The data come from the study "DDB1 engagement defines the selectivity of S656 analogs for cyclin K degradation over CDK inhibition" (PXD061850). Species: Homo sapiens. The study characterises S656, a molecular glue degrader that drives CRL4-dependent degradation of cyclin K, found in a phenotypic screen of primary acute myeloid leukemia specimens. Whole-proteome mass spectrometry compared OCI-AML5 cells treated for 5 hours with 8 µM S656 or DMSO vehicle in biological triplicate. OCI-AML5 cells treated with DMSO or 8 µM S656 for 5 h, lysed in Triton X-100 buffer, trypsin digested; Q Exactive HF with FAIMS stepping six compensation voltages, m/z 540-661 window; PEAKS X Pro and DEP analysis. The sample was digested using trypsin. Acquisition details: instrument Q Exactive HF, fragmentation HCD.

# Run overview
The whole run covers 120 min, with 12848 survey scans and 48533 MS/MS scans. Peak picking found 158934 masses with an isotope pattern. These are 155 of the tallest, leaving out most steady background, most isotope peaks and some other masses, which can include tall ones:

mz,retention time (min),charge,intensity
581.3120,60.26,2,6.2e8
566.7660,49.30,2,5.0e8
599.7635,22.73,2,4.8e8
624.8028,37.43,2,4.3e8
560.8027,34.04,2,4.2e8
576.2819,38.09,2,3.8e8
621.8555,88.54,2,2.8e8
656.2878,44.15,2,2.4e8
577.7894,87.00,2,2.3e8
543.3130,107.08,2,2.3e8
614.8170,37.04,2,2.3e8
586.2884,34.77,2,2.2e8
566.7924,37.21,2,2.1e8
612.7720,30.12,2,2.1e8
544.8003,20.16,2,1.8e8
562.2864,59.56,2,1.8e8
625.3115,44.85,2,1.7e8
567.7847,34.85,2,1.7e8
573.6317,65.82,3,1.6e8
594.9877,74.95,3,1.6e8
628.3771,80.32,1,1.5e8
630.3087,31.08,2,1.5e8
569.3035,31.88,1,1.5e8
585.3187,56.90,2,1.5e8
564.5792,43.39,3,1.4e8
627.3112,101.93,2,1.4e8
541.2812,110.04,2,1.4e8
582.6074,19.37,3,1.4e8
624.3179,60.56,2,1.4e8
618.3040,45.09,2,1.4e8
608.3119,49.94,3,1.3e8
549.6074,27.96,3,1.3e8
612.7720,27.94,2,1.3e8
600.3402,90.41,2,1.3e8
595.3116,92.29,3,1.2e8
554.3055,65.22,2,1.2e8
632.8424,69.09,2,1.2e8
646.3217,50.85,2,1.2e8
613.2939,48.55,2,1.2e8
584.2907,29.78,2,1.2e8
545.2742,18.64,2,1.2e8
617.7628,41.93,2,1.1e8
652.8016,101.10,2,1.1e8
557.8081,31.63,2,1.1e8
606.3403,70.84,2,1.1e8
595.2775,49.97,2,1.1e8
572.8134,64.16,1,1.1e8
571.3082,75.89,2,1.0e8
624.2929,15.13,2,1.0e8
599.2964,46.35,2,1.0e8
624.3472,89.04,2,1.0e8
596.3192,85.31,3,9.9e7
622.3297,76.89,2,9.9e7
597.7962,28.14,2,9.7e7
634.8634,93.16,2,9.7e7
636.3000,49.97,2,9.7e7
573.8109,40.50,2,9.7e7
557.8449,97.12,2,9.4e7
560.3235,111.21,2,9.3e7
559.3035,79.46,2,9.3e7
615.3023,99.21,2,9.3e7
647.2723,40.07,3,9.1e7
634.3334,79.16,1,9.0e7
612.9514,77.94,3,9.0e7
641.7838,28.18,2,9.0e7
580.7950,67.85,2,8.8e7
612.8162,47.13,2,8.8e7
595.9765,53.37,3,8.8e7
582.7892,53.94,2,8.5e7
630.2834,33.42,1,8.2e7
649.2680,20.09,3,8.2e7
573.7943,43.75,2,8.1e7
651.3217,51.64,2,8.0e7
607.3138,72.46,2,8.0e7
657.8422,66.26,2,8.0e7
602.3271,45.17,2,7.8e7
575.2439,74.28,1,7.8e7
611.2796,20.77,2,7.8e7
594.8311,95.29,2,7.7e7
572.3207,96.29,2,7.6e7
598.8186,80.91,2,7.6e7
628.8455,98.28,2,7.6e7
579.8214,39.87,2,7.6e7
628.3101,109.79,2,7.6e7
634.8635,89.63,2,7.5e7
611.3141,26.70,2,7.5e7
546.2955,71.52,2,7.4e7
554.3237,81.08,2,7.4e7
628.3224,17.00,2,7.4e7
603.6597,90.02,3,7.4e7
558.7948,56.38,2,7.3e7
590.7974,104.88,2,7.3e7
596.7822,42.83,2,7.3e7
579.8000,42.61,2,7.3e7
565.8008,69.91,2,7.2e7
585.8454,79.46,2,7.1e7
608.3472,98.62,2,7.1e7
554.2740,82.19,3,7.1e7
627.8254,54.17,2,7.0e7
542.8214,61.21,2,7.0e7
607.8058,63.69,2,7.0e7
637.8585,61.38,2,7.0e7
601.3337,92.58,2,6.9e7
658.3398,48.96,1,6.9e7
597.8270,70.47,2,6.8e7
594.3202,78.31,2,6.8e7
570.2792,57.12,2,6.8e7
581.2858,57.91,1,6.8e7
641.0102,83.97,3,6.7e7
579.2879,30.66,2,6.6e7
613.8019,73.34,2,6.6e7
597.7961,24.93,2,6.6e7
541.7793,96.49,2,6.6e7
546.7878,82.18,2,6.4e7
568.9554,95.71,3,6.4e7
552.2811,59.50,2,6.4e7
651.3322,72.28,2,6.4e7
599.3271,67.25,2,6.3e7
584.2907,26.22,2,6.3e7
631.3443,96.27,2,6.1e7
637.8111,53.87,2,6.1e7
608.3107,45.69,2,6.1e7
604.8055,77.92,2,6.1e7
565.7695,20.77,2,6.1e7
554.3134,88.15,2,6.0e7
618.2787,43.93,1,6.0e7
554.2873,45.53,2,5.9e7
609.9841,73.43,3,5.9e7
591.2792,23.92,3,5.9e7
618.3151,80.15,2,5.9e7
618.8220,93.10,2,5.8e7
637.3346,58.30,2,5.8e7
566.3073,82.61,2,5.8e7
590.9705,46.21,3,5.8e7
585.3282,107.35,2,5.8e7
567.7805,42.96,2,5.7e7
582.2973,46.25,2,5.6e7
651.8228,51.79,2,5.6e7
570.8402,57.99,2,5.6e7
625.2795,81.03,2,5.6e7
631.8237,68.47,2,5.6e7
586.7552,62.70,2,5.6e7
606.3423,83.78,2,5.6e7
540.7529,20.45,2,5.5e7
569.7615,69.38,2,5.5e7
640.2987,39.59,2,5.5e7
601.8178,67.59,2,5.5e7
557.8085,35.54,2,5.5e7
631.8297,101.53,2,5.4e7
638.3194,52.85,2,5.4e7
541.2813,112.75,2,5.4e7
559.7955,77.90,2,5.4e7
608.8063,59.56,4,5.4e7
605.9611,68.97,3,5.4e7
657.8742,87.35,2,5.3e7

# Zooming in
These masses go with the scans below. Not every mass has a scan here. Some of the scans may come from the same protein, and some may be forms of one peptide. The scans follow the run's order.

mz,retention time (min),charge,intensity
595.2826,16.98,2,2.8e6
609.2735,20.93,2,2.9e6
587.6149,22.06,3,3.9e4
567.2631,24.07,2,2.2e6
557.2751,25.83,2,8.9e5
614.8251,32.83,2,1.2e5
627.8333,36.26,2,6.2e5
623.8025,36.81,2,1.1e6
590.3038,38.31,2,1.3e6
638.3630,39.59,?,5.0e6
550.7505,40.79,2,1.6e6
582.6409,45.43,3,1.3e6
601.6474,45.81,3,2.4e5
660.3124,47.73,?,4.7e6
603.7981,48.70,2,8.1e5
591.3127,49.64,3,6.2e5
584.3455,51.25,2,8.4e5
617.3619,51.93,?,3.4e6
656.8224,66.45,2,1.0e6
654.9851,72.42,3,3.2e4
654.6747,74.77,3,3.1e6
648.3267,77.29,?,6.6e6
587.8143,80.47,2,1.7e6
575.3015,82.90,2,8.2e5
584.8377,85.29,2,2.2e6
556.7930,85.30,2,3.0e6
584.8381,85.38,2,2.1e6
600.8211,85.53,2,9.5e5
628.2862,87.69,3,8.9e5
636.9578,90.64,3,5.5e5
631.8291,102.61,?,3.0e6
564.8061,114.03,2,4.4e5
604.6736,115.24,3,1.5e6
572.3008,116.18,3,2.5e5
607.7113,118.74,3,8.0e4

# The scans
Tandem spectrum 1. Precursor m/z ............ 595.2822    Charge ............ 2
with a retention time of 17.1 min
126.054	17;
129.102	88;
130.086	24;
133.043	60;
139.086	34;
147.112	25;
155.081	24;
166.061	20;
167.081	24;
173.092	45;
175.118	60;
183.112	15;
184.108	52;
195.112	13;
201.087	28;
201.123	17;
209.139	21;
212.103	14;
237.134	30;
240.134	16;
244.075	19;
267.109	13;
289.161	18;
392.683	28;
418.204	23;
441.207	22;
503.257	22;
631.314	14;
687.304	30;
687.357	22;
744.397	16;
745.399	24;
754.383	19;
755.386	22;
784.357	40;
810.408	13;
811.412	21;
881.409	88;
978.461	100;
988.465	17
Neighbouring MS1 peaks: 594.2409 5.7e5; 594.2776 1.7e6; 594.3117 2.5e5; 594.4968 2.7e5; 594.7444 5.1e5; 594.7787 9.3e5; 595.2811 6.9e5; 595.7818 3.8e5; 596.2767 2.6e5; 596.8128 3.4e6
Putative peptide: (cam)-GPPPPPGDENR [more likely than not]
From: Splicing factor 3B subunit 2 (SF3B2, Q13435), if the peptide is right
Peak assignments: 175.118 [y1] | 289.161 [y2] | 418.204 [y3] | 687.304 [y6] | 784.357 [y7] | 392.683 [y7(2+)] | 881.409 [y8] | 441.207 [y8(2+)] | 978.461 [y9] | 212.103 [b2] | 503.257 [b5] | 184.108 [a2] | 155.081 [int. PG] | 195.112 [int. PP]

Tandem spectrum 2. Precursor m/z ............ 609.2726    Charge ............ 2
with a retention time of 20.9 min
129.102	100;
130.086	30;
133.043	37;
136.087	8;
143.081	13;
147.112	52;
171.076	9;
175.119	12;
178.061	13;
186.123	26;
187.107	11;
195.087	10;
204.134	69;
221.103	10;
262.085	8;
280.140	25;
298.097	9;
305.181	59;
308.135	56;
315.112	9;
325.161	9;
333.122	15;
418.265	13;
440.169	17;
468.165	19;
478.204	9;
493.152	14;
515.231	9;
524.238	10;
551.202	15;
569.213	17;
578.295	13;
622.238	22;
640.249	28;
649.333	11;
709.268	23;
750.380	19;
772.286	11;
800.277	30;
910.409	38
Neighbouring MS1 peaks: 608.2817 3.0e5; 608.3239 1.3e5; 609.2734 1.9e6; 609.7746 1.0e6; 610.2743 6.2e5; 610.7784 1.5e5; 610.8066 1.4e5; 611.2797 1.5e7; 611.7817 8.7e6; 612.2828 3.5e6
Putative peptide: (+26)-SGHC(cam)TAC(cam)LTGK [highly likely]
From: Amidophosphoribosyltransferase (PPAT, Q06203)
Peak assignments: 147.112 [y1] | 204.134 [y2] | 305.181 [y3] | 418.265 [y4] | 578.295 [y5] | 649.333 [y6] | 750.380 [y7] | 910.409 [y8] | 524.238 [y9(2+)] | 171.076 [b2] | 308.135 [b3] | 468.165 [b4] | 569.213 [b5] | 640.249 [b6] | 800.277 [b7] | 129.102 [y1-18] | 130.086 [y1-17] | 186.123 [y2-18] | 187.107 [y2-17] | 515.231 [y9-18(2+)] | 551.202 [b5-18] | 622.238 [b6-18] | 143.081 [a2] | 280.140 [a3] | 440.169 [a4] | 772.286 [a7] | 195.087 [int. GH] | 262.085 [int. C(cam)T] | 298.097 [int. HC(cam)] | 315.112 [int. C(cam)TA-18] | 333.122 [int. C(cam)TA] | 493.152 [int. C(cam)TAC(cam)] | 133.043 [imm(C(cam))]

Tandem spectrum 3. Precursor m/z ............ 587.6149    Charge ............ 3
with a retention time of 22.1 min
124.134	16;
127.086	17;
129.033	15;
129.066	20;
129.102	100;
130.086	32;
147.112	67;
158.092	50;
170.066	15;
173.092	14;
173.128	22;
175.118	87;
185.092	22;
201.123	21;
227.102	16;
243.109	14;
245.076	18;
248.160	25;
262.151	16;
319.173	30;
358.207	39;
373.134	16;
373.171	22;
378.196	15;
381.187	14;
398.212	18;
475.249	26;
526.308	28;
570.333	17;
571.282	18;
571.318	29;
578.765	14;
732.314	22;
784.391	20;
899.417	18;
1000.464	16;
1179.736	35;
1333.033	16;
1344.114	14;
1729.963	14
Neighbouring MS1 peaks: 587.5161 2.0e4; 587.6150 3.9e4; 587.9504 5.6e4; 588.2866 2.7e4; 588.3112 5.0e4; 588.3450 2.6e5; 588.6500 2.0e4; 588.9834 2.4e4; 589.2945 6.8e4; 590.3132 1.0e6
Putative peptide: (+26)-RSQKEEDEQEDLTK [highly likely]
From: SWI/SNF complex subunit SMARCC1 (SMARCC1, Q92922)
Peak assignments: 147.112 [y1] | 248.160 [y2] | 398.212 [b3] | 526.308 [b4] | 784.391 [b6] | 899.417 [b7] | 578.765 [b9(2+)] | 129.102 [y1-18] | 130.086 [y1-17] | 381.187 [b3-17] | 319.173 [b5-18(2+)] | 373.134 [int. DEQ]

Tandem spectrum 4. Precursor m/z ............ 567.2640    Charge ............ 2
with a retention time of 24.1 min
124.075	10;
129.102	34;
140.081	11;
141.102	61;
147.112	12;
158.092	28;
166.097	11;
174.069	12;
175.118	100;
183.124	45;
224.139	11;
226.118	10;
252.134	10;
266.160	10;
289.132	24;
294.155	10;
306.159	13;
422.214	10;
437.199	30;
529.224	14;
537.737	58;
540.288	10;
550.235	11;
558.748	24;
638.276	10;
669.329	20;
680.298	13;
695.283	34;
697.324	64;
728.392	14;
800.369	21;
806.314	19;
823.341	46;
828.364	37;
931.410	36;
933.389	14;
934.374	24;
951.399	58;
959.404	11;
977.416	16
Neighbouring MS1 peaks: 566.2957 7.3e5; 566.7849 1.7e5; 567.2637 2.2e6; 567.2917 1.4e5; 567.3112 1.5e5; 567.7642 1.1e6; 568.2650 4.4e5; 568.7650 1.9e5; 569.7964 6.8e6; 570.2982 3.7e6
Putative peptide: (+26)-RQQEEMMR [highly likely]
From: Non-POU domain-containing octamer-binding protein (NONO, Q15233)
Peak assignments: 175.118 [y1] | 306.159 [y2] | 437.199 [y3] | 695.283 [y5] | 823.341 [y6] | 951.399 [y7] | 183.124 [b1] | 697.324 [b5] | 828.364 [b6] | 959.404 [b7] | 158.092 [y1-17] | 289.132 [y2-17] | 806.314 [y6-17] | 933.389 [y7-18] | 934.374 [y7-17] | 294.155 [b2-17] | 422.214 [b3-17] | 680.298 [b5-17] | 669.329 [a5] | 800.369 [a6] | 931.410 [a7] | 558.748 [parent-17(2+)]

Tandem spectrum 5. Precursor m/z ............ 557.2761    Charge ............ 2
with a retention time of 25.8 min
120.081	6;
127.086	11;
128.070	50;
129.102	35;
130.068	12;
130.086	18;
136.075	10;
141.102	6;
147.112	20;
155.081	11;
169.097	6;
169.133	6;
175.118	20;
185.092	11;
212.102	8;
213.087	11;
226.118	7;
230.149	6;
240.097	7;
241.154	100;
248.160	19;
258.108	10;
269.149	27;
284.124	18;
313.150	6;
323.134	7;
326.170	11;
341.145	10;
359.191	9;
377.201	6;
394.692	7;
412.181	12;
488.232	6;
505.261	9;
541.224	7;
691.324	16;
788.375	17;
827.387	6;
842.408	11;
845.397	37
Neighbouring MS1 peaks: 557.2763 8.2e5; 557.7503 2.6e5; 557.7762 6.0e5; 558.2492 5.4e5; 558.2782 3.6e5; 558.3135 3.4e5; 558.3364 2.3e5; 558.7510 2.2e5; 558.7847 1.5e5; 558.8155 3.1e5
Putative peptide: (+26)-LEGPGEQETK [highly likely]
From: Equilibrative nucleoside transporter 1 (SLC29A1, Q99808)
Peak assignments: 147.112 [y1] | 248.160 [y2] | 377.201 [y3] | 505.261 [y4] | 691.324 [y6] | 788.375 [y7] | 394.692 [y7(2+)] | 845.397 [y8] | 269.149 [b2] | 326.170 [b3] | 129.102 [y1-18] | 130.086 [y1-17] | 230.149 [y2-18] | 359.191 [y3-18] | 488.232 [y4-17] | 827.387 [y8-18] | 241.154 [a2] | 127.086 [int. GP-28] | 155.081 [int. GP] | 212.102 [int. GPG] | 240.097 [int. EQ-18] | 258.108 [int. EQ] | 284.124 [int. EGP] | 341.145 [int. EGPG] | 412.181 [int. PGEQ] | 541.224 [int. PGEQE]

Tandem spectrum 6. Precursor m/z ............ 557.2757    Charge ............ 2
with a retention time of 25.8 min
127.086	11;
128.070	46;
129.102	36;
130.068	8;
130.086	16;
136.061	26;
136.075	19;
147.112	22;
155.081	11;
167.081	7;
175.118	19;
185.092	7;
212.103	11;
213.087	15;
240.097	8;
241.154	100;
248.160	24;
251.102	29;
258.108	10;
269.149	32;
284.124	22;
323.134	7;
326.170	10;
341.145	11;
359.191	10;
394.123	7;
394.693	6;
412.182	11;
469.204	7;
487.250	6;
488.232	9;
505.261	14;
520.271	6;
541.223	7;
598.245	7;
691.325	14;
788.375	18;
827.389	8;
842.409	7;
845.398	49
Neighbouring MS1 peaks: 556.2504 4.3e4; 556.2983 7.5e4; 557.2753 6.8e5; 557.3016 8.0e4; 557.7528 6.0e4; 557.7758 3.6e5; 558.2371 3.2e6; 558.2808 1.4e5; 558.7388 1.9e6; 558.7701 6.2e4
The same precursor as scan 5 and at about the same time. The peaks in common include scan 5's b3, y1, y2, y4, y6, y7, y7(2+) and y8.
Putative peptide: (+26)-LEGPGEQETK [highly likely]
From: Equilibrative nucleoside transporter 1 (SLC29A1, Q99808)
Peak assignments: 147.112 [y1] | 248.160 [y2] | 505.261 [y4] | 691.325 [y6] | 788.375 [y7] | 394.693 [y7(2+)] | 845.398 [y8] | 269.149 [b2] | 326.170 [b3] | 129.102 [y1-18] | 130.086 [y1-17] | 359.191 [y3-18] | 487.250 [y4-18] | 488.232 [y4-17] | 827.389 [y8-18] | 241.154 [a2] | 127.086 [int. GP-28] | 155.081 [int. GP] | 212.103 [int. GPG] | 240.097 [int. EQ-18] | 258.108 [int. EQ] | 284.124 [int. EGP] | 341.145 [int. EGPG] | 412.182 [int. PGEQ] | 541.223 [int. PGEQE]

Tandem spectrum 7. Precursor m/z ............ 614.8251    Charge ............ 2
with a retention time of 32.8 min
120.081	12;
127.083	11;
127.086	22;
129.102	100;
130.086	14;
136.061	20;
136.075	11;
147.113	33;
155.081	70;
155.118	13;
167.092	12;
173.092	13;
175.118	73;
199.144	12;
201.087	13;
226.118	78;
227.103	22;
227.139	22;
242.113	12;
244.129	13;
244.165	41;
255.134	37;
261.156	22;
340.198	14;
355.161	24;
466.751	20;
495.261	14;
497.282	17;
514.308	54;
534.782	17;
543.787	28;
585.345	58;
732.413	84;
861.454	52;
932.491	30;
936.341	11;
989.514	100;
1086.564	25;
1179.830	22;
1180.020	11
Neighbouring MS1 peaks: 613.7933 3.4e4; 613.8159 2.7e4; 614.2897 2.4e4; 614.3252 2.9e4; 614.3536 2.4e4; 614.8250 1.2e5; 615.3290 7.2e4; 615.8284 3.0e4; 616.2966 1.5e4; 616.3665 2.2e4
Putative peptide: AAPGAEFAPNKR [almost certain]
From: Non-POU domain-containing octamer-binding protein (NONO, Q15233)
Peak assignments: 175.118 [y1] | 514.308 [y4] | 585.345 [y5] | 732.413 [y6] | 861.454 [y7] | 932.491 [y8] | 466.751 [y8(2+)] | 989.514 [y9] | 495.261 [y9(2+)] | 1086.564 [y10] | 543.787 [y10(2+)] | 497.282 [y4-17] | 534.782 [y10-18(2+)] | 127.086 [int. PG-28] | 155.081 [int. PG] | 173.092 [int. AE-28] | 201.087 [int. AE] | 226.118 [int. APG] | 340.198 [int. PNK] | 355.161 [int. PGAE] | 120.081 [imm(F)]

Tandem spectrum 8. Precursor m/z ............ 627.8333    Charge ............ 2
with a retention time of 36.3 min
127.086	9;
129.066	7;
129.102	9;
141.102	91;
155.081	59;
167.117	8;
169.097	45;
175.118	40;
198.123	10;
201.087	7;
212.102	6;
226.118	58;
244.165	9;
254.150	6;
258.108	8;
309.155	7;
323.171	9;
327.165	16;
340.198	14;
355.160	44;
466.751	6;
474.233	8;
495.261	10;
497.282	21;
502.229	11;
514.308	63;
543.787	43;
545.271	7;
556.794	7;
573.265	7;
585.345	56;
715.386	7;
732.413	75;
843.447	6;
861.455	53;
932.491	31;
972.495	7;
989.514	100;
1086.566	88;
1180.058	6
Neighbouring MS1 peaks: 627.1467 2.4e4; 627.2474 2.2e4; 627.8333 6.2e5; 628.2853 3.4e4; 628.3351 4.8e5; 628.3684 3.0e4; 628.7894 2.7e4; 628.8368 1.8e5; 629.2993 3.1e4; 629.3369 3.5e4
Compared with scan 7, this peptide measures about 26.02 Da heavier. Shared peaks include scan 7's y6, y7, y8, y8(2+), y9, y9(2+), y10 and y10(2+).
Putative peptide: (+26)-AAPGAEFAPNKR [highly likely]
From: Non-POU domain-containing octamer-binding protein (NONO, Q15233)
Peak assignments: 175.118 [y1] | 514.308 [y4] | 585.345 [y5] | 732.413 [y6] | 861.455 [y7] | 932.491 [y8] | 466.751 [y8(2+)] | 989.514 [y9] | 495.261 [y9(2+)] | 1086.566 [y10] | 543.787 [y10(2+)] | 169.097 [b2] | 323.171 [b4] | 497.282 [y4-17] | 715.386 [y6-17] | 843.447 [y7-18] | 972.495 [y9-17] | 141.102 [a2] | 127.086 [int. PG-28] | 129.066 [int. GA] | 155.081 [int. PG] | 201.087 [int. AE] | 212.102 [int. PN] | 226.118 [int. APG] | 258.108 [int. GAE] | 340.198 [int. PNK] | 355.160 [int. PGAE] | 502.229 [int. PGAEF] | 573.265 [int. PGAEFA]

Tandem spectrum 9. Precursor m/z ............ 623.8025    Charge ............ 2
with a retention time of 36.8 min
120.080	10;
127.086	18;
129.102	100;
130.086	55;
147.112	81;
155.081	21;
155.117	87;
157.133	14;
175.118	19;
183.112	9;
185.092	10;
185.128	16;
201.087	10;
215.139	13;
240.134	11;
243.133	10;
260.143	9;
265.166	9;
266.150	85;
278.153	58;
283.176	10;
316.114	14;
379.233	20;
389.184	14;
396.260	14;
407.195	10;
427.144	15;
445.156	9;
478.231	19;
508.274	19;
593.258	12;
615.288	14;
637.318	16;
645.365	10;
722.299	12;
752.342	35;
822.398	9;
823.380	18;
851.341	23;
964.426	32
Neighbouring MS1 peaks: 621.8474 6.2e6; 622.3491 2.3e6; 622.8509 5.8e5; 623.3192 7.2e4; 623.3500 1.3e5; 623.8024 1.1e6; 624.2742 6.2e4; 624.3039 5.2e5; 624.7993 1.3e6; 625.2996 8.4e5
Putative peptide: (+26)-QKLEEDAEMK [more likely than not]
From: Lupus La protein (SSB, P05455), if the peptide is right
Peak assignments: 147.112 [y1] | 278.153 [y2] | 407.195 [y3] | 478.231 [y4] | 593.258 [y5] | 722.299 [y6] | 851.341 [y7] | 964.426 [y8] | 155.081 [b1] | 283.176 [b2] | 396.260 [b3] | 129.102 [y1-18] | 130.086 [y1-17] | 260.143 [y2-18] | 389.184 [y3-18] | 265.166 [b2-18] | 266.150 [b2-17] | 379.233 [b3-17] | 508.274 [b4-17] | 637.318 [b5-17] | 752.342 [b6-17] | 822.398 [b7-18] | 823.380 [b7-17] | 127.086 [a1] | 615.288 [parent-17(2+)] | 201.087 [int. AE] | 215.139 [int. LE-28] | 243.133 [int. LE] | 316.114 [int. EDA] | 445.156 [int. EEDA]

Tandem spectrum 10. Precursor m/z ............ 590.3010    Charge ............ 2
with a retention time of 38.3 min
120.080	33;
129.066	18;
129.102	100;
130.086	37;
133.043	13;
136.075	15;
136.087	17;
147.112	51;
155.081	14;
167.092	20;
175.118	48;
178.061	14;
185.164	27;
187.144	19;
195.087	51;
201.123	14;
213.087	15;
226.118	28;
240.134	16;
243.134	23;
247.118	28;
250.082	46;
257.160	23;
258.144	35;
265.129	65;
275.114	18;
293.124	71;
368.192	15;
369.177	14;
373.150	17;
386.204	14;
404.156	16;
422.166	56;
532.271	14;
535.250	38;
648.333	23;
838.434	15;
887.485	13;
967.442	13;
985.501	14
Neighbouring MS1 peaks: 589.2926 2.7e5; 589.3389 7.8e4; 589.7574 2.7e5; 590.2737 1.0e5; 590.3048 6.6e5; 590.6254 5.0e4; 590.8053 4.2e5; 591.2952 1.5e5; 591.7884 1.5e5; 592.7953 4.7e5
Putative peptide: (+26)-EHELLEQQK [more likely than not]
From: Splicing factor 3B subunit 2 (SF3B2, Q13435), if the peptide is right
Peak assignments: 147.112 [y1] | 532.271 [y4] | 887.485 [y7] | 293.124 [b2] | 422.166 [b3] | 535.250 [b4] | 648.333 [b5] | 129.102 [y1-18] | 130.086 [y1-17] | 257.160 [y2-18] | 258.144 [y2-17] | 386.204 [y3-17] | 275.114 [b2-18] | 404.156 [b3-18] | 265.129 [a2] | 243.134 [int. EL]

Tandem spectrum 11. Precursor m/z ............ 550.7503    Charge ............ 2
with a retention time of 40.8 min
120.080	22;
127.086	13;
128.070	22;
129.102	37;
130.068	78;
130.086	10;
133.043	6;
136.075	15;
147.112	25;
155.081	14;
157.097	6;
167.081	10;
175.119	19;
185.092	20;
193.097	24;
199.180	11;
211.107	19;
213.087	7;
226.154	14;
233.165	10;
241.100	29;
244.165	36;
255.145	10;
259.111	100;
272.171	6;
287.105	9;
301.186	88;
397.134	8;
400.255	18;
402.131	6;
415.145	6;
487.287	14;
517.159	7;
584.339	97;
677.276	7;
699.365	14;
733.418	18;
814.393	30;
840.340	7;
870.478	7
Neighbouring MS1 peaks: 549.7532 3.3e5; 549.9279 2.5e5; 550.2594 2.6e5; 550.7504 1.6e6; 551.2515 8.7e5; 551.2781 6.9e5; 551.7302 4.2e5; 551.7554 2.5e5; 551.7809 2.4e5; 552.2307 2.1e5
Putative peptide: (+26)-EMDDPSVGPK [highly likely]
From: Splicing factor 3B subunit 2 (SF3B2, Q13435)
Peak assignments: 147.112 [y1] | 244.165 [y2] | 301.186 [y3] | 400.255 [y4] | 487.287 [y5] | 584.339 [y6] | 699.365 [y7] | 814.393 [y8] | 287.105 [b2] | 402.131 [b3] | 517.159 [b4] | 129.102 [y1-18] | 130.086 [y1-17] | 226.154 [y2-18] | 128.070 [a1] | 259.111 [a2] | 127.086 [int. GP-28] | 155.081 [int. GP] | 157.097 [int. VG] | 167.081 [int. PS-18] | 185.092 [int. PS] | 213.087 [int. DP] | 415.145 [int. DDPS]

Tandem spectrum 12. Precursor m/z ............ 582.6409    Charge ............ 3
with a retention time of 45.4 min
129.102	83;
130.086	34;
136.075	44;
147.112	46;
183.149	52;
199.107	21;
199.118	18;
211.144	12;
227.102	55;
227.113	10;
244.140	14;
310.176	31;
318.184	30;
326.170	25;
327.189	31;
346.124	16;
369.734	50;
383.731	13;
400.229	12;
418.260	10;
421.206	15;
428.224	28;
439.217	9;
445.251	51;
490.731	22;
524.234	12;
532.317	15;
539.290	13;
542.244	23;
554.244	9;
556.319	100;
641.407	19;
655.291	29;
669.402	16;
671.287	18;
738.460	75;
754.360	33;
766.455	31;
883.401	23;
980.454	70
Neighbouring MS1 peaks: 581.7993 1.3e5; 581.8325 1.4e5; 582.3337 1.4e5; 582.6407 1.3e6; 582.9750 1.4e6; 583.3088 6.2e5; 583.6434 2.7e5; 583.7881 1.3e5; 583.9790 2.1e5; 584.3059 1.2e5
Putative peptide: RSPSKPLPEVTDEYK [almost certain]
From: Lupus La protein (SSB, P05455)
Peak assignments: 147.112 [y1] | 310.176 [y2] | 439.217 [y3] | 554.244 [y4] | 655.291 [y5] | 754.360 [y6] | 883.401 [y7] | 980.454 [y8] | 490.731 [y8(2+)] | 244.140 [b2] | 428.224 [b4] | 556.319 [b5] | 327.189 [b6(2+)] | 766.455 [b7] | 383.731 [b7(2+)] | 129.102 [y1-18] | 130.086 [y1-17] | 421.206 [y3-18] | 227.113 [b2-17] | 539.290 [b5-17] | 318.184 [b6-18(2+)] | 400.229 [a4] | 738.460 [a7] | 183.149 [int. PL-28] | 199.107 [int. PE-28] | 211.144 [int. PL] | 227.102 [int. PE] | 326.170 [int. PEV] | 346.124 [int. TDE] | 542.244 [int. PEVTD] | 671.287 [int. PEVTDE] | 136.075 [imm(Y)]

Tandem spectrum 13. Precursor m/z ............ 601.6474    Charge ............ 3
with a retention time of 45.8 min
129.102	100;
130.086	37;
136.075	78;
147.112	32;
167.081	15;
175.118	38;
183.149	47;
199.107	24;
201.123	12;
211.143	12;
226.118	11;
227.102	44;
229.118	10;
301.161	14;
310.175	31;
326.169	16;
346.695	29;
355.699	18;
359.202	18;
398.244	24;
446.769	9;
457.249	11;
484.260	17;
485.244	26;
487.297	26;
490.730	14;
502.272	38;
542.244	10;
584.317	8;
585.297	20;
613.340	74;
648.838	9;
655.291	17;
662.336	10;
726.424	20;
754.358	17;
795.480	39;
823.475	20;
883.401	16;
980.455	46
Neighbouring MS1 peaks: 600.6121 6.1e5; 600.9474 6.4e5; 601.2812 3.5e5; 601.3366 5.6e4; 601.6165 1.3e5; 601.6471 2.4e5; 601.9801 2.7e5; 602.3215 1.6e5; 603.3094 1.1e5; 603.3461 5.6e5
Compared with scan 12, this peptide measures about 57.02 Da heavier. Shared peaks include scan 12's y1, y2, y5, y6, y7, y8 and y8(2+). Shifted by that mass, divided by the ion's charge: scan 12's b2 to 301.161, b4 to 485.244, b5 to 613.340, b6(2+) to 355.699, b7 to 823.475.
Putative peptide: (cam)-RSPSKPLPEVTDEYK [more likely than not]
From: Lupus La protein (SSB, P05455), if the peptide is right
Peak assignments: 147.112 [y1] | 310.175 [y2] | 655.291 [y5] | 754.358 [y6] | 883.401 [y7] | 980.455 [y8] | 490.730 [y8(2+)] | 301.161 [b2] | 485.244 [b4] | 613.340 [b5] | 355.699 [b6(2+)] | 823.475 [b7] | 129.102 [y1-18] | 130.086 [y1-17] | 346.695 [b6-18(2+)] | 457.249 [a4] | 795.480 [a7] | 183.149 [int. PL-28] | 199.107 [int. PE-28] | 201.123 [int. VT] | 211.143 [int. PL] | 227.102 [int. PE] | 229.118 [int. EV] | 326.169 [int. PEV] | 542.244 [int. PEVTD] | 136.075 [imm(Y)]

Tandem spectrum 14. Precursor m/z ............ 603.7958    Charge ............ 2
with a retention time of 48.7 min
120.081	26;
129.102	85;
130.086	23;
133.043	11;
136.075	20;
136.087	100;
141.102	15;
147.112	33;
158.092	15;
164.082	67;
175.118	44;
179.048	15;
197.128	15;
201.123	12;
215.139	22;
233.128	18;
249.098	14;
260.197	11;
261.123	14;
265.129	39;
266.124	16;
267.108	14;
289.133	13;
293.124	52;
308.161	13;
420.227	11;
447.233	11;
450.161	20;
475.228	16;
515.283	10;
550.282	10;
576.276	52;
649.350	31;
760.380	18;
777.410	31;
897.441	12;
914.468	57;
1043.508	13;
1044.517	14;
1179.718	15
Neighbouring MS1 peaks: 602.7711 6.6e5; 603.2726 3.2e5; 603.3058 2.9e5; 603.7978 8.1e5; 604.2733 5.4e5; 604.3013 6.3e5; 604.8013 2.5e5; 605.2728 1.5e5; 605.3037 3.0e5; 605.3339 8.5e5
Putative peptide: (+26)-HEHQVMLMR [highly likely]
From: Non-POU domain-containing octamer-binding protein (NONO, Q15233)
Peak assignments: 175.118 [y1] | 550.282 [y4] | 649.350 [y5] | 777.410 [y6] | 914.468 [y7] | 1043.508 [y8] | 164.082 [b1] | 293.124 [b2] | 158.092 [y1-17] | 289.133 [y2-17] | 760.380 [y6-17] | 897.441 [y7-17] | 136.087 [a1] | 265.129 [a2] | 249.098 [int. EH-18] | 266.124 [int. HQ] | 267.108 [int. EH] | 1044.517 [y8 13C]

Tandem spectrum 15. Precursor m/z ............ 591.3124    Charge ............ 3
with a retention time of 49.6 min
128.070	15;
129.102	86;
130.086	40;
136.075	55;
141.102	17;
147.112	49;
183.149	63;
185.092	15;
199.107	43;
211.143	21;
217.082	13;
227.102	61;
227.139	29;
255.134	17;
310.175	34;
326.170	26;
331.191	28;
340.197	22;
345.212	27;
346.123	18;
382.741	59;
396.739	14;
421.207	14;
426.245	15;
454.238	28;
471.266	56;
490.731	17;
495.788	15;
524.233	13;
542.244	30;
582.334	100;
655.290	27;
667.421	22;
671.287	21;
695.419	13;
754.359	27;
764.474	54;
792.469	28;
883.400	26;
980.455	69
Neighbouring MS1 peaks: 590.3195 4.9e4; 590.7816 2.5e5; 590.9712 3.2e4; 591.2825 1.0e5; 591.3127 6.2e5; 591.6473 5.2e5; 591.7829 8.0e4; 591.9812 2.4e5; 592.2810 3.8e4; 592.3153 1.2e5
Against scan 12, the neutral mass is about 26.01 Da heavier. The peaks in common include scan 12's y1, y2, y5, y6, y7, y8 and y8(2+). Moved by the same mass, divided by the ion's charge: scan 12's b4 to 454.238, b5 to 582.334, b6(2+) to 340.197, b7 to 792.469, b7(2+) to 396.739.
Putative peptide: (+26)-RSPSKPLPEVTDEYK [more likely than not]
From: Lupus La protein (SSB, P05455), if the peptide is right
Peak assignments: 147.112 [y1] | 310.175 [y2] | 655.290 [y5] | 754.359 [y6] | 883.400 [y7] | 980.455 [y8] | 490.731 [y8(2+)] | 454.238 [b4] | 582.334 [b5] | 340.197 [b6(2+)] | 792.469 [b7] | 396.739 [b7(2+)] | 129.102 [y1-18] | 130.086 [y1-17] | 421.207 [y3-18] | 331.191 [b6-18(2+)] | 426.245 [a4] | 764.474 [a7] | 183.149 [int. PL-28] | 185.092 [int. SP] | 199.107 [int. PE-28] | 211.143 [int. PL] | 217.082 [int. TD] | 227.102 [int. PE] | 326.170 [int. PEV] | 346.123 [int. TDE] | 542.244 [int. PEVTD] | 671.287 [int. PEVTDE] | 136.075 [imm(Y)]

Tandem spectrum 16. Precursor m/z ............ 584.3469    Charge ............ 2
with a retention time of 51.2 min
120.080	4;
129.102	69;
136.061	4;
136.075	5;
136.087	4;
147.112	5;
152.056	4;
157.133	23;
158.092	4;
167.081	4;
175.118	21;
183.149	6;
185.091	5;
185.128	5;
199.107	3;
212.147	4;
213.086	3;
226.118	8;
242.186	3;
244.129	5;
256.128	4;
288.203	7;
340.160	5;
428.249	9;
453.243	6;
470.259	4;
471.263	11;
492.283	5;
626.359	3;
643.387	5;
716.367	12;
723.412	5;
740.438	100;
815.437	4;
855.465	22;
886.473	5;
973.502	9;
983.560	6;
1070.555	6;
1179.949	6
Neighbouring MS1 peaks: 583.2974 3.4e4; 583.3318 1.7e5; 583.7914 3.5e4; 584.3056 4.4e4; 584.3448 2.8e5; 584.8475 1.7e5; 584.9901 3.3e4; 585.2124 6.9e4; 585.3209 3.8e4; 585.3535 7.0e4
Putative peptide: ALKDPNQLIR [almost certain]
From: AP-3 complex subunit beta-1 (AP3B1, O00203)
Peak assignments: 175.118 [y1] | 288.203 [y2] | 643.387 [y5] | 740.438 [y6] | 855.465 [y7] | 983.560 [y8] | 492.283 [y8(2+)] | 185.128 [b2] | 428.249 [b4] | 158.092 [y1-17] | 626.359 [y5-17] | 723.412 [y6-17] | 157.133 [a2] | 185.091 [int. DP-28] | 213.086 [int. DP] | 242.186 [int. LK] | 244.129 [int. KD] | 340.160 [int. PNQ] | 453.243 [int. PNQL]

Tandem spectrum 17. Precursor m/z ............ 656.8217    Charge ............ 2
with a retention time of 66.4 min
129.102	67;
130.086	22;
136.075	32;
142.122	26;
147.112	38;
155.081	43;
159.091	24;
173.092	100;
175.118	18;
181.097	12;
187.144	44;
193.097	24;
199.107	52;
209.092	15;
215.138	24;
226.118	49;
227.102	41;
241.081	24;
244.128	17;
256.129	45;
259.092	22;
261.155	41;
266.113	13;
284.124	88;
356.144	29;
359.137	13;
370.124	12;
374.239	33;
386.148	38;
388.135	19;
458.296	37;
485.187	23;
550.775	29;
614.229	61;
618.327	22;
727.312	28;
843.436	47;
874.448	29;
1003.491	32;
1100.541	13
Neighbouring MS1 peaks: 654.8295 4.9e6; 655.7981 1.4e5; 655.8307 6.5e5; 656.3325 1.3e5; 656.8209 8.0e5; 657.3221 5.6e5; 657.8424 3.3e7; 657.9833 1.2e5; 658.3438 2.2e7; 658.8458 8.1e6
Putative peptide: (+26)-EQWPQC(cam)PTIK [highly likely]
From: Cathepsin B (CTSB, P07858)
Peak assignments: 147.112 [y1] | 458.296 [y4] | 618.327 [y5] | 843.436 [y7] | 284.124 [b2] | 129.102 [y1-18] | 130.086 [y1-17] | 266.113 [b2-18] | 256.129 [a2] | 359.137 [int. C(cam)PT] | 386.148 [int. PQC(cam)] | 159.091 [imm(W)]

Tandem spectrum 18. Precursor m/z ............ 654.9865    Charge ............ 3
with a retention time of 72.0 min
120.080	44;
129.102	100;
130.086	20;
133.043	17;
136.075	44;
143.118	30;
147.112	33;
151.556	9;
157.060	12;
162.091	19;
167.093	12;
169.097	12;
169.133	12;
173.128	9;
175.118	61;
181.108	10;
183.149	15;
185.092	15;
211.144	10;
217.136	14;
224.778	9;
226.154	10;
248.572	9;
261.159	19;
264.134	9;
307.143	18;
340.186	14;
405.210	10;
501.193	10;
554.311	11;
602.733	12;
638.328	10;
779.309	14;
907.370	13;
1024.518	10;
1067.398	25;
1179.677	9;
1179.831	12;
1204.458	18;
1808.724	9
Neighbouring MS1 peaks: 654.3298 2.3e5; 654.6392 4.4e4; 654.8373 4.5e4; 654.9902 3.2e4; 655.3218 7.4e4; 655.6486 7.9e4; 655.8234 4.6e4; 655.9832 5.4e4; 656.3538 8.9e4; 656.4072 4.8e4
Putative peptide: KIQYLIHC(cam)QWC(cam)EER [highly likely]
From: tRNA (guanine(27)-N(2))-dimethyltransferase (TRMT1L, Q7Z2T5)
Peak assignments: 175.118 [y1] | 779.309 [y5] | 907.370 [y6] | 1067.398 [y7] | 1204.458 [y8] | 602.733 [y8(2+)] | 405.210 [int. IQY] | 133.043 [imm(C(cam))] | 136.075 [imm(Y)]

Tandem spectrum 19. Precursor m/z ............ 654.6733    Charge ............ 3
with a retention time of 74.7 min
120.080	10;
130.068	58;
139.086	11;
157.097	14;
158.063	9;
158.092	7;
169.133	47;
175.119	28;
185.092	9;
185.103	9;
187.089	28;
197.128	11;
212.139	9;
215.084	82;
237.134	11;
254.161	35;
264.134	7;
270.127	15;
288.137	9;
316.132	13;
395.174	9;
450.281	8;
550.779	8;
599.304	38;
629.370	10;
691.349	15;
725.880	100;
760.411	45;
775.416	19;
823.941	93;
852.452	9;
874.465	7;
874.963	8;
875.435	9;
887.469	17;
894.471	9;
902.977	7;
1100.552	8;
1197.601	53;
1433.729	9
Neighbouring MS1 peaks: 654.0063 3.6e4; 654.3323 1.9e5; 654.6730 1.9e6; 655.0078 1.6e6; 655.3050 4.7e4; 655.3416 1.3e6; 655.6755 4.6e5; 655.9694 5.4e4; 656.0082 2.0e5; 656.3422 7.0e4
Putative peptide: (+26)-MGTPVPRPPQDMGQIGVR [highly likely]
From: Splicing factor 3B subunit 2 (SF3B2, Q13435)
Peak assignments: 175.119 [y1] | 629.370 [y6] | 760.411 [y7] | 875.435 [y8] | 1100.552 [y10] | 550.779 [y10(2+)] | 1197.601 [y11] | 599.304 [y11(2+)] | 725.880 [y13(2+)] | 775.416 [y14(2+)] | 823.941 [y15(2+)] | 874.465 [y16(2+)] | 902.977 [y17(2+)] | 158.063 [b1] | 215.084 [b2] | 316.132 [b3] | 158.092 [y1-17] | 1433.729 [y13-17] | 395.174 [b4-18] | 130.068 [a1] | 187.089 [a2] | 288.137 [a3] | 157.097 [int. GV] | 169.133 [int. PV-28] | 197.128 [int. PV] | 254.161 [int. PR] | 450.281 [int. PVPR] | 691.349 [int. PRPPQD] | 874.963 [y16(2+) 13C]

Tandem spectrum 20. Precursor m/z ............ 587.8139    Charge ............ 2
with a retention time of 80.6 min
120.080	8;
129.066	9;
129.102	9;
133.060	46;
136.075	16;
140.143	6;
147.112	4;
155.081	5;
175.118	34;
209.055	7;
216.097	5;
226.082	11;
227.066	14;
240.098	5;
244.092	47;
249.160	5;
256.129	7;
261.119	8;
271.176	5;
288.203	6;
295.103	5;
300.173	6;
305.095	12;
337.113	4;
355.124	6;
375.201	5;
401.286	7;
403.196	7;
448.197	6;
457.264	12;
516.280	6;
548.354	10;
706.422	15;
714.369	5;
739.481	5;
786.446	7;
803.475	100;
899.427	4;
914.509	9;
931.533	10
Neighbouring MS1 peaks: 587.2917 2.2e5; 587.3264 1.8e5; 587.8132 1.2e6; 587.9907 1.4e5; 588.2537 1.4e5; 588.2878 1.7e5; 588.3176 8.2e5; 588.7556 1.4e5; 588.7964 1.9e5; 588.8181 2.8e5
Putative peptide: DQQPGTFLLR [almost certain]
From: Signal transducer and activator of transcription 1-alpha/beta (STAT1, P42224)
Peak assignments: 175.118 [y1] | 288.203 [y2] | 401.286 [y3] | 548.354 [y4] | 706.422 [y6] | 803.475 [y7] | 931.533 [y8] | 244.092 [b2] | 271.176 [y2-17] | 786.446 [y7-17] | 914.509 [y8-17] | 457.264 [y8-18(2+)] | 226.082 [b2-18] | 227.066 [b2-17] | 355.124 [b3-17] | 216.097 [a2] | 155.081 [int. PG] | 256.129 [int. PGT] | 403.196 [int. PGTF] | 516.280 [int. PGTFL] | 120.080 [imm(F)]

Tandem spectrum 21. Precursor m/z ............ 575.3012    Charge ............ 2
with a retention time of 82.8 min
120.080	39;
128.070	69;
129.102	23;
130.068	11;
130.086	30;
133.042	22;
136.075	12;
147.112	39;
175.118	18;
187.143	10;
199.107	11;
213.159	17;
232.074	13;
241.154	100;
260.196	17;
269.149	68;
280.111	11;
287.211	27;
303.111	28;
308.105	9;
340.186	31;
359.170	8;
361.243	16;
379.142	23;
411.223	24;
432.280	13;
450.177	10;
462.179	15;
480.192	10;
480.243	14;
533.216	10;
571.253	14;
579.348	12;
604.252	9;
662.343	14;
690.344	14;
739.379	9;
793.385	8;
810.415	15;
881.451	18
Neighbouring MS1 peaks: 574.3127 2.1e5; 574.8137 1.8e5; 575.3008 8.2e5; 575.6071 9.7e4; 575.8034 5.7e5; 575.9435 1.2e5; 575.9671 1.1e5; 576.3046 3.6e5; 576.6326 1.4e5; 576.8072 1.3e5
Putative peptide: (+26)-IEAAC(cam)FATIK [highly likely]
From: Isocitrate dehydrogenase [NAD] subunit alpha, mitochondrial (IDH3A, P50213)
Peak assignments: 147.112 [y1] | 260.196 [y2] | 361.243 [y3] | 432.280 [y4] | 579.348 [y5] | 739.379 [y6] | 810.415 [y7] | 881.451 [y8] | 269.149 [b2] | 340.186 [b3] | 411.223 [b4] | 571.253 [b5] | 129.102 [y1-18] | 130.086 [y1-17] | 793.385 [y7-17] | 241.154 [a2] | 232.074 [int. AC(cam)] | 280.111 [int. C(cam)F-28] | 303.111 [int. AAC(cam)] | 308.105 [int. C(cam)F] | 379.142 [int. AC(cam)F] | 450.177 [int. AAC(cam)F] | 480.192 [int. C(cam)FAT] | 120.080 [imm(F)] | 133.042 [imm(C(cam))]

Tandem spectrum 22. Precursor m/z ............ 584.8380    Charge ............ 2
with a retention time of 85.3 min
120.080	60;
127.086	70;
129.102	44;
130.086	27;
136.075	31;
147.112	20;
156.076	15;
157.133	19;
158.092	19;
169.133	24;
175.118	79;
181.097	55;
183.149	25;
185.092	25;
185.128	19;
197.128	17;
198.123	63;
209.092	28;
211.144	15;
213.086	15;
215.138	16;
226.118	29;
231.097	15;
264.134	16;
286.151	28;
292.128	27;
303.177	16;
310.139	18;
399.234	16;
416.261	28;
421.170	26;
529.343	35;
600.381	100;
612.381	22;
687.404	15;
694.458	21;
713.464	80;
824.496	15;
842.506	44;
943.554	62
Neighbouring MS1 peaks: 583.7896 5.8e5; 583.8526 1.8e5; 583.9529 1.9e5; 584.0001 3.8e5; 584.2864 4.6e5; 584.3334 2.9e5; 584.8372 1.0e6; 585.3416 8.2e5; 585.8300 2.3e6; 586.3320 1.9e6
Putative peptide: (+26)-QATELALLQR [more likely than not]
From: Rho guanine nucleotide exchange factor 2 (ARHGEF2, Q92974), if the peptide is right
Peak assignments: 175.118 [y1] | 303.177 [y2] | 416.261 [y3] | 529.343 [y4] | 600.381 [y5] | 713.464 [y6] | 842.506 [y7] | 943.554 [y8] | 226.118 [b2] | 158.092 [y1-17] | 286.151 [y2-17] | 399.234 [y3-17] | 824.496 [y7-18] | 209.092 [b2-17] | 310.139 [b3-17] | 127.086 [a1] | 198.123 [a2] | 157.133 [int. LA-28] | 185.128 [int. LA] | 213.086 [int. TE-18] | 231.097 [int. TE]

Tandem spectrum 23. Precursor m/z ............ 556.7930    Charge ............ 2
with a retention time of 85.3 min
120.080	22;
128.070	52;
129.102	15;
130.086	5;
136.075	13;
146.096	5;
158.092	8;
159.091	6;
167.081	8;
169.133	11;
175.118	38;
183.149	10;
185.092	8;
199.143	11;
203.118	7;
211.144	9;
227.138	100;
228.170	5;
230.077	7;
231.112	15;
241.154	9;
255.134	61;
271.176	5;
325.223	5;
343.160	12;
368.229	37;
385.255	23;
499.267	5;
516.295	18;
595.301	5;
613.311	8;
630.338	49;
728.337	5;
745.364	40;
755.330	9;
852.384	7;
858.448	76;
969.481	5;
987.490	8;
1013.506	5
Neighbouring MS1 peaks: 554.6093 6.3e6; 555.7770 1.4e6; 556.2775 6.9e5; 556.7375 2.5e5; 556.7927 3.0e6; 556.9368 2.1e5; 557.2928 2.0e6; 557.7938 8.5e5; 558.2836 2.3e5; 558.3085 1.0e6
Putative peptide: (+26)-VELDNMPLR [highly likely]
From: Non-POU domain-containing octamer-binding protein (NONO, Q15233)
Peak assignments: 175.118 [y1] | 385.255 [y3] | 516.295 [y4] | 630.338 [y5] | 745.364 [y6] | 858.448 [y7] | 987.490 [y8] | 255.134 [b2] | 158.092 [y1-17] | 271.176 [y2-17] | 368.229 [y3-17] | 499.267 [y4-17] | 613.311 [y5-17] | 969.481 [y8-18] | 227.138 [a2] | 183.149 [int. PL-28] | 211.144 [int. PL] | 230.077 [int. DN] | 343.160 [int. LDN]

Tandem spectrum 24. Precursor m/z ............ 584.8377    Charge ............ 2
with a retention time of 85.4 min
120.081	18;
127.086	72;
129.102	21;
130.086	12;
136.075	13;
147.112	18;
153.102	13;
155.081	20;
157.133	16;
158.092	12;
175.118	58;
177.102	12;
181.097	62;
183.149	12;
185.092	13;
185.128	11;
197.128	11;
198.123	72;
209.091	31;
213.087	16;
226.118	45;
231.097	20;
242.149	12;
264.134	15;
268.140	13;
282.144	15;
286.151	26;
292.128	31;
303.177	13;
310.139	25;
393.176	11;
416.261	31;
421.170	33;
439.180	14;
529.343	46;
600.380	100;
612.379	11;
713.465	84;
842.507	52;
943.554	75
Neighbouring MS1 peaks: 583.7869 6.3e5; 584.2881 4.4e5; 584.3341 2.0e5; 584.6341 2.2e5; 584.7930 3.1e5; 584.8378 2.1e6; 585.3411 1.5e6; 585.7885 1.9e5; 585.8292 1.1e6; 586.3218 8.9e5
Putative peptide: (+26)-QATELALLQR [more likely than not]
From: Rho guanine nucleotide exchange factor 2 (ARHGEF2, Q92974), if the peptide is right
Peak assignments: 175.118 [y1] | 303.177 [y2] | 416.261 [y3] | 529.343 [y4] | 600.380 [y5] | 713.465 [y6] | 842.507 [y7] | 943.554 [y8] | 155.081 [b1] | 226.118 [b2] | 158.092 [y1-17] | 286.151 [y2-17] | 209.091 [b2-17] | 310.139 [b3-17] | 439.180 [b4-17] | 127.086 [a1] | 198.123 [a2] | 157.133 [int. LA-28] | 185.128 [int. LA] | 213.087 [int. TE-18] | 231.097 [int. TE] | 242.149 [int. LQ]

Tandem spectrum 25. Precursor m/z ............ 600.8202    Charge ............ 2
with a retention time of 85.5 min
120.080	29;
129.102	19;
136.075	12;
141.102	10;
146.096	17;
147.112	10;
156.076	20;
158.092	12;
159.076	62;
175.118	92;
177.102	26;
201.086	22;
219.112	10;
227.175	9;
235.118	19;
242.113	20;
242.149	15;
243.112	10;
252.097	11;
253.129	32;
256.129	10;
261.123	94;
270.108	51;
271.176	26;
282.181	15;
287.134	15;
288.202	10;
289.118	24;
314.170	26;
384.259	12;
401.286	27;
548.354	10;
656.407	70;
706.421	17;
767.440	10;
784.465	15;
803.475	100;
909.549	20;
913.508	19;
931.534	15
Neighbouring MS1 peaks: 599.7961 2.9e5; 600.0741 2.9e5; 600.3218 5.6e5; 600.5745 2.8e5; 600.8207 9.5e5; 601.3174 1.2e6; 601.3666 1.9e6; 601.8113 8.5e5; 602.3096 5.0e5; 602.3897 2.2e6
Against scan 20, the neutral mass is about 26.01 Da heavier. The peaks in common include scan 20's y1, y2, y3, y4, y6, y7 and y8. Shifted by that mass: that scan's b2 to 270.108.
Putative peptide: (+26)-DQQPGTFLLR [highly likely]
From: Signal transducer and activator of transcription 1-alpha/beta (STAT1, P42224)
Peak assignments: 175.118 [y1] | 288.202 [y2] | 401.286 [y3] | 548.354 [y4] | 706.421 [y6] | 803.475 [y7] | 931.534 [y8] | 270.108 [b2] | 158.092 [y1-17] | 271.176 [y2-17] | 384.259 [y3-17] | 252.097 [b2-18] | 242.113 [a2] | 159.076 [int. GT] | 227.175 [int. LL] | 256.129 [int. PGT] | 120.080 [imm(F)]

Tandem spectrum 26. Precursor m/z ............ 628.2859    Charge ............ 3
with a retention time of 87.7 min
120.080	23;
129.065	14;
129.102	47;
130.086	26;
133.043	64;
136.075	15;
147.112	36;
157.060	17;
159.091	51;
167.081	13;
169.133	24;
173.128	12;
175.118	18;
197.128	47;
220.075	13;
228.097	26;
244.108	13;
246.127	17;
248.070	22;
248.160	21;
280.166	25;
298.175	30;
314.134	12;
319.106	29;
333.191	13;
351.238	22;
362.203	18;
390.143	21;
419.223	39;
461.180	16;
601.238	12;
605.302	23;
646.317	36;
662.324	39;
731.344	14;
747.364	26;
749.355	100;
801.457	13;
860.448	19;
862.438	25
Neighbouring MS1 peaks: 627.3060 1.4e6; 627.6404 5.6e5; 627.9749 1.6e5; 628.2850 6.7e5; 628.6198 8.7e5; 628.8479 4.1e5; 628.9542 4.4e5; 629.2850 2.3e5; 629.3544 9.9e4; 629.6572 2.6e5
Putative peptide: SC(cam)AAAGTEC(cam)LISGWGNTK [almost certain]
From: Trypsin (P00761, Sus scrofa), a common contaminant
Peak assignments: 147.112 [y1] | 248.160 [y2] | 362.203 [y3] | 419.223 [y4] | 605.302 [y5] | 662.324 [y6] | 749.355 [y7] | 862.438 [y8] | 248.070 [b2] | 319.106 [b3] | 390.143 [b4] | 461.180 [b5] | 129.102 [y1-18] | 130.086 [y1-17] | 731.344 [y7-18] | 601.238 [b7-18] | 220.075 [a2] | 129.065 [int. AG] | 244.108 [int. GW] | 133.043 [imm(C(cam))] | 159.091 [imm(W)]

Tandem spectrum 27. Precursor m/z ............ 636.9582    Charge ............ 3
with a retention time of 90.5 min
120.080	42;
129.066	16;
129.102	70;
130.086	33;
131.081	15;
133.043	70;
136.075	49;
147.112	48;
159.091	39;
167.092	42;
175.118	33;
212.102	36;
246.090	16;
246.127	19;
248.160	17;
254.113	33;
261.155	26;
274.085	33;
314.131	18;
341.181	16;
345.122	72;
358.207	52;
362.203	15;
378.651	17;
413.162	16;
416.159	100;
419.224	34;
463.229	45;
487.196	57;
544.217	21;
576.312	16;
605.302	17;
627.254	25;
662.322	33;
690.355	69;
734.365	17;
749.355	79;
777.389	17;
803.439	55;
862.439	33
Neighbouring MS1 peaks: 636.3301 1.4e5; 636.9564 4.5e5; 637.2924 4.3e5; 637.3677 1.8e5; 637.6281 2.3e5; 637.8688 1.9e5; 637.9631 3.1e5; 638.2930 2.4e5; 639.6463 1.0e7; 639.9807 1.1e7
Relative to scan 26, this peptide measures about 26.02 Da heavier. Shared peaks include scan 26's y1, y2, y3, y4, y5, y6, y7 and y8. Shifted by that mass: that scan's b2 to 274.085, b3 to 345.122, b4 to 416.159, b5 to 487.196.
Putative peptide: (+26)-SC(cam)AAAGTEC(cam)LISGWGNTK [highly likely]
From: Trypsin (P00761, Sus scrofa), a common contaminant
Peak assignments: 147.112 [y1] | 248.160 [y2] | 362.203 [y3] | 419.224 [y4] | 605.302 [y5] | 662.322 [y6] | 749.355 [y7] | 862.439 [y8] | 274.085 [b2] | 345.122 [b3] | 416.159 [b4] | 487.196 [b5] | 544.217 [b6] | 129.102 [y1-18] | 130.086 [y1-17] | 627.254 [b7-18] | 246.090 [a2] | 129.066 [int. AG] | 133.043 [imm(C(cam))] | 159.091 [imm(W)]

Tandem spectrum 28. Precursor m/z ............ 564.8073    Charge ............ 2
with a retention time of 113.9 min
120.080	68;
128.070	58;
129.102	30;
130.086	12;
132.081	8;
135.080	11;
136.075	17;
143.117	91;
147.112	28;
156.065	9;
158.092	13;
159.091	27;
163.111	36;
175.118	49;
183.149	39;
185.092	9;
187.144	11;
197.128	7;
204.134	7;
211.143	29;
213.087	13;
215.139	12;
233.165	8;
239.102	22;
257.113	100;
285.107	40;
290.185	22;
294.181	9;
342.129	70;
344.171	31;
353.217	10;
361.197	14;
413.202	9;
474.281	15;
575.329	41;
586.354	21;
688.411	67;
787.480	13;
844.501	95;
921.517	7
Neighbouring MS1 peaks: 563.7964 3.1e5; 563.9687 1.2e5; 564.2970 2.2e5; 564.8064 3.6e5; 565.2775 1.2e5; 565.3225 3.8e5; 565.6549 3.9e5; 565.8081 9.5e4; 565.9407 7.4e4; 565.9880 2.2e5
Putative peptide: (+26)-EEGVLTLWR [highly likely]
From: Mitochondrial 2-oxoglutarate/malate carrier protein (SLC25A11, Q02978)
Peak assignments: 175.118 [y1] | 361.197 [y2] | 474.281 [y3] | 575.329 [y4] | 688.411 [y5] | 787.480 [y6] | 844.501 [y7] | 156.065 [b1] | 285.107 [b2] | 342.129 [b3] | 158.092 [y1-17] | 344.171 [y2-17] | 128.070 [a1] | 257.113 [a2] | 187.144 [int. LT-28] | 197.128 [int. LT-18] | 215.139 [int. LT] | 159.091 [imm(W)]

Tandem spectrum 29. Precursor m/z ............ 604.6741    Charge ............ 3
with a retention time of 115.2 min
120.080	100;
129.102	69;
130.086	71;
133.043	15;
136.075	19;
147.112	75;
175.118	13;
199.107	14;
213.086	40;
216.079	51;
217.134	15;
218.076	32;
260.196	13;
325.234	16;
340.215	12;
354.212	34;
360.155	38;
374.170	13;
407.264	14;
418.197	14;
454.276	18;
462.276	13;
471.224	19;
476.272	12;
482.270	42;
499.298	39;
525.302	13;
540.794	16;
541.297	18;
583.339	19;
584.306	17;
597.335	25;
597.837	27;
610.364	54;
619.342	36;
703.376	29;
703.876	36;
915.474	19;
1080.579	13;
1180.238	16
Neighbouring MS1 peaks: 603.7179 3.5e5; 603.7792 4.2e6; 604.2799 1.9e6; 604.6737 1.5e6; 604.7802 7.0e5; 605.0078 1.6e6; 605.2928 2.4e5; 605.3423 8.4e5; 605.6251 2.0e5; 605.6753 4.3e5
Putative peptide: (+26)-RGIEKPPFELPDFIK [more likely than not]
From: Splicing factor 3B subunit 2 (SF3B2, Q13435), if the peptide is right
Peak assignments: 147.112 [y1] | 260.196 [y2] | 407.264 [y3] | 619.342 [y5] | 482.270 [b4] | 610.364 [b5] | 354.212 [b6(2+)] | 476.272 [b8(2+)] | 1080.579 [b9] | 540.794 [b9(2+)] | 597.335 [b10(2+)] | 703.376 [b12(2+)] | 129.102 [y1-18] | 130.086 [y1-17] | 325.234 [a3] | 454.276 [a4] | 213.086 [int. PD] | 360.155 [int. PDF] | 374.170 [int. PFE] | 471.224 [int. PPFE] | 584.306 [int. PPFEL] | 120.080 [imm(F)] | 541.297 [b9(2+) 13C] | 597.837 [b10(2+) 13C] | 703.876 [b12(2+) 13C]

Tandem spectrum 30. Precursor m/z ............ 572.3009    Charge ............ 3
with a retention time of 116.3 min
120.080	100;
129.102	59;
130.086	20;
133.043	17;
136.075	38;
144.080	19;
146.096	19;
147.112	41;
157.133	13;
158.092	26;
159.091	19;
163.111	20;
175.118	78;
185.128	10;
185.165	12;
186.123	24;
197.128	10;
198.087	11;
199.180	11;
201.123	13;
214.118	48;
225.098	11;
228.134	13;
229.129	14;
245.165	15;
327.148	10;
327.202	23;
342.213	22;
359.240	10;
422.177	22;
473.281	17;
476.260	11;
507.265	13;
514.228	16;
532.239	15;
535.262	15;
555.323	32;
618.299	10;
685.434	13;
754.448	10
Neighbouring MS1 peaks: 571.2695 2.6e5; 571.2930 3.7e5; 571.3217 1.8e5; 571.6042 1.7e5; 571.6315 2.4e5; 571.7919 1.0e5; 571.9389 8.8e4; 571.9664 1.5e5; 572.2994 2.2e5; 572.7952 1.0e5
Putative peptide: (+26)-VFDSGVMVIELQSHK [less likely] / AAQSTAMNRHIKASTK [less likely]
From: Vacuolar protein-sorting-associated protein 36 (VPS36, Q86VN1), if the peptide is right
Peak assignments, taking the likeliest candidate: 147.112 [y1] | 532.239 [b5] | 129.102 [y1-18] | 130.086 [y1-17] | 514.228 [b5-18] | 245.165 [a2] | 120.080 [imm(F)]

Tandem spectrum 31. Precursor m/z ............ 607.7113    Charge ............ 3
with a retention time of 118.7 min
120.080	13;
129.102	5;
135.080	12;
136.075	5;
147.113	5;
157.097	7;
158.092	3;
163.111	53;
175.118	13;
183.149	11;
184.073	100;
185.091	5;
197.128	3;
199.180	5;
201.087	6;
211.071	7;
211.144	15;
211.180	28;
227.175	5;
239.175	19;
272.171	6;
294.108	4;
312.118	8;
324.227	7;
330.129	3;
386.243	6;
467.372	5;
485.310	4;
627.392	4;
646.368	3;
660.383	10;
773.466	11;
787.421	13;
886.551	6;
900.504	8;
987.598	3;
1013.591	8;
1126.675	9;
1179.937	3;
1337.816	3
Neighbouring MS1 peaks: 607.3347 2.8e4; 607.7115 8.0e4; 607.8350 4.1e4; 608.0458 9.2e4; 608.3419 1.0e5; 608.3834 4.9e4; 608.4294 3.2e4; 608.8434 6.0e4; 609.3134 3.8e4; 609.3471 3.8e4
Putative peptide: (+26)-LVFVPLLLLC(cam)NIKPR [highly likely]
From: Equilibrative nucleoside transporter 1 (SLC29A1, Q99808)
Peak assignments: 175.118 [y1] | 272.171 [y2] | 627.392 [y5] | 787.421 [y6] | 900.504 [y7] | 1013.591 [y8] | 1126.675 [y9] | 239.175 [b2] | 386.243 [b3] | 485.310 [b4] | 158.092 [y1-17] | 211.180 [a2] | 324.227 [int. PLL] | 120.080 [imm(F)]

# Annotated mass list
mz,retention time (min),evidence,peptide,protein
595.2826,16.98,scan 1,(cam)-GPPPPPGDENR (uncertain),"SF3B2, if the peptide is right"
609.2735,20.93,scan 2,(+26)-SGHC(cam)TAC(cam)LTGK,PPAT
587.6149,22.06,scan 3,(+26)-RSQKEEDEQEDLTK,SMARCC1
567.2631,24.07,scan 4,(+26)-RQQEEMMR,NONO
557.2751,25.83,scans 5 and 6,(+26)-LEGPGEQETK,SLC29A1
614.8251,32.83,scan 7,AAPGAEFAPNKR,NONO
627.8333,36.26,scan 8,(+26)-AAPGAEFAPNKR,NONO
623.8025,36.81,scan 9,(+26)-QKLEEDAEMK (uncertain),"SSB, if the peptide is right"
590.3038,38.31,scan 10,(+26)-EHELLEQQK (uncertain),"SF3B2, if the peptide is right"
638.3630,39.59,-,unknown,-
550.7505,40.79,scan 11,(+26)-EMDDPSVGPK,SF3B2
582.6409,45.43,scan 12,RSPSKPLPEVTDEYK,SSB
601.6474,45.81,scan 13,(cam)-RSPSKPLPEVTDEYK (uncertain),"SSB, if the peptide is right"
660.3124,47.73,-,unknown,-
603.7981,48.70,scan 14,(+26)-HEHQVMLMR,NONO
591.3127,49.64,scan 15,(+26)-RSPSKPLPEVTDEYK (uncertain),"SSB, if the peptide is right"
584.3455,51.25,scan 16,ALKDPNQLIR,AP3B1
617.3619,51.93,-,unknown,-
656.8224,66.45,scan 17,(+26)-EQWPQC(cam)PTIK,CTSB
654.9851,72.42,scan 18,KIQYLIHC(cam)QWC(cam)EER,TRMT1L
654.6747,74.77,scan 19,(+26)-MGTPVPRPPQDMGQIGVR,SF3B2
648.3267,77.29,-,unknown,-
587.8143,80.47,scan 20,DQQPGTFLLR,STAT1
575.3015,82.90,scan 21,(+26)-IEAAC(cam)FATIK,IDH3A
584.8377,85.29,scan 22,(+26)-QATELALLQR (uncertain),"ARHGEF2, if the peptide is right"
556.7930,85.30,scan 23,(+26)-VELDNMPLR,NONO
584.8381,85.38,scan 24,(+26)-QATELALLQR (uncertain),"ARHGEF2, if the peptide is right"
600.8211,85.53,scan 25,(+26)-DQQPGTFLLR,STAT1
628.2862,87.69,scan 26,SC(cam)AAAGTEC(cam)LISGWGNTK,"Trypsin (P00761) of Sus scrofa, a contaminant"
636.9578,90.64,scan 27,(+26)-SC(cam)AAAGTEC(cam)LISGWGNTK,"Trypsin (P00761) of Sus scrofa, a contaminant"
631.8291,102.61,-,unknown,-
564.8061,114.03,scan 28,(+26)-EEGVLTLWR,SLC25A11
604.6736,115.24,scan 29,(+26)-RGIEKPPFELPDFIK (uncertain),"SF3B2, if the peptide is right"
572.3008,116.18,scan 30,(+26)-VFDSGVMVIELQSHK (only a guess),"VPS36, if the peptide is right"
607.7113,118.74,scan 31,(+26)-LVFVPLLLLC(cam)NIKPR,SLC29A1

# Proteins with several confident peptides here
- Scans 4, 7, 8, 14 and 23: 4 peptides of Non-POU domain-containing octamer-binding protein (NONO, Q15233). These scans cover residues 127-135, 305-313, 357-364 and 457-468 of its 471 residues.
- Scans 5, 6 and 31: 2 peptides of Equilibrative nucleoside transporter 1 (SLC29A1, Q99808). These scans cover residues 240-249 and 369-383 of its 456 residues.
- Scans 11 and 19: 2 peptides of Splicing factor 3B subunit 2 (SF3B2, Q13435). These scans cover residues 199-216 and 259-268 of its 895 residues. Scans 1, 10 and 29 may belong here too.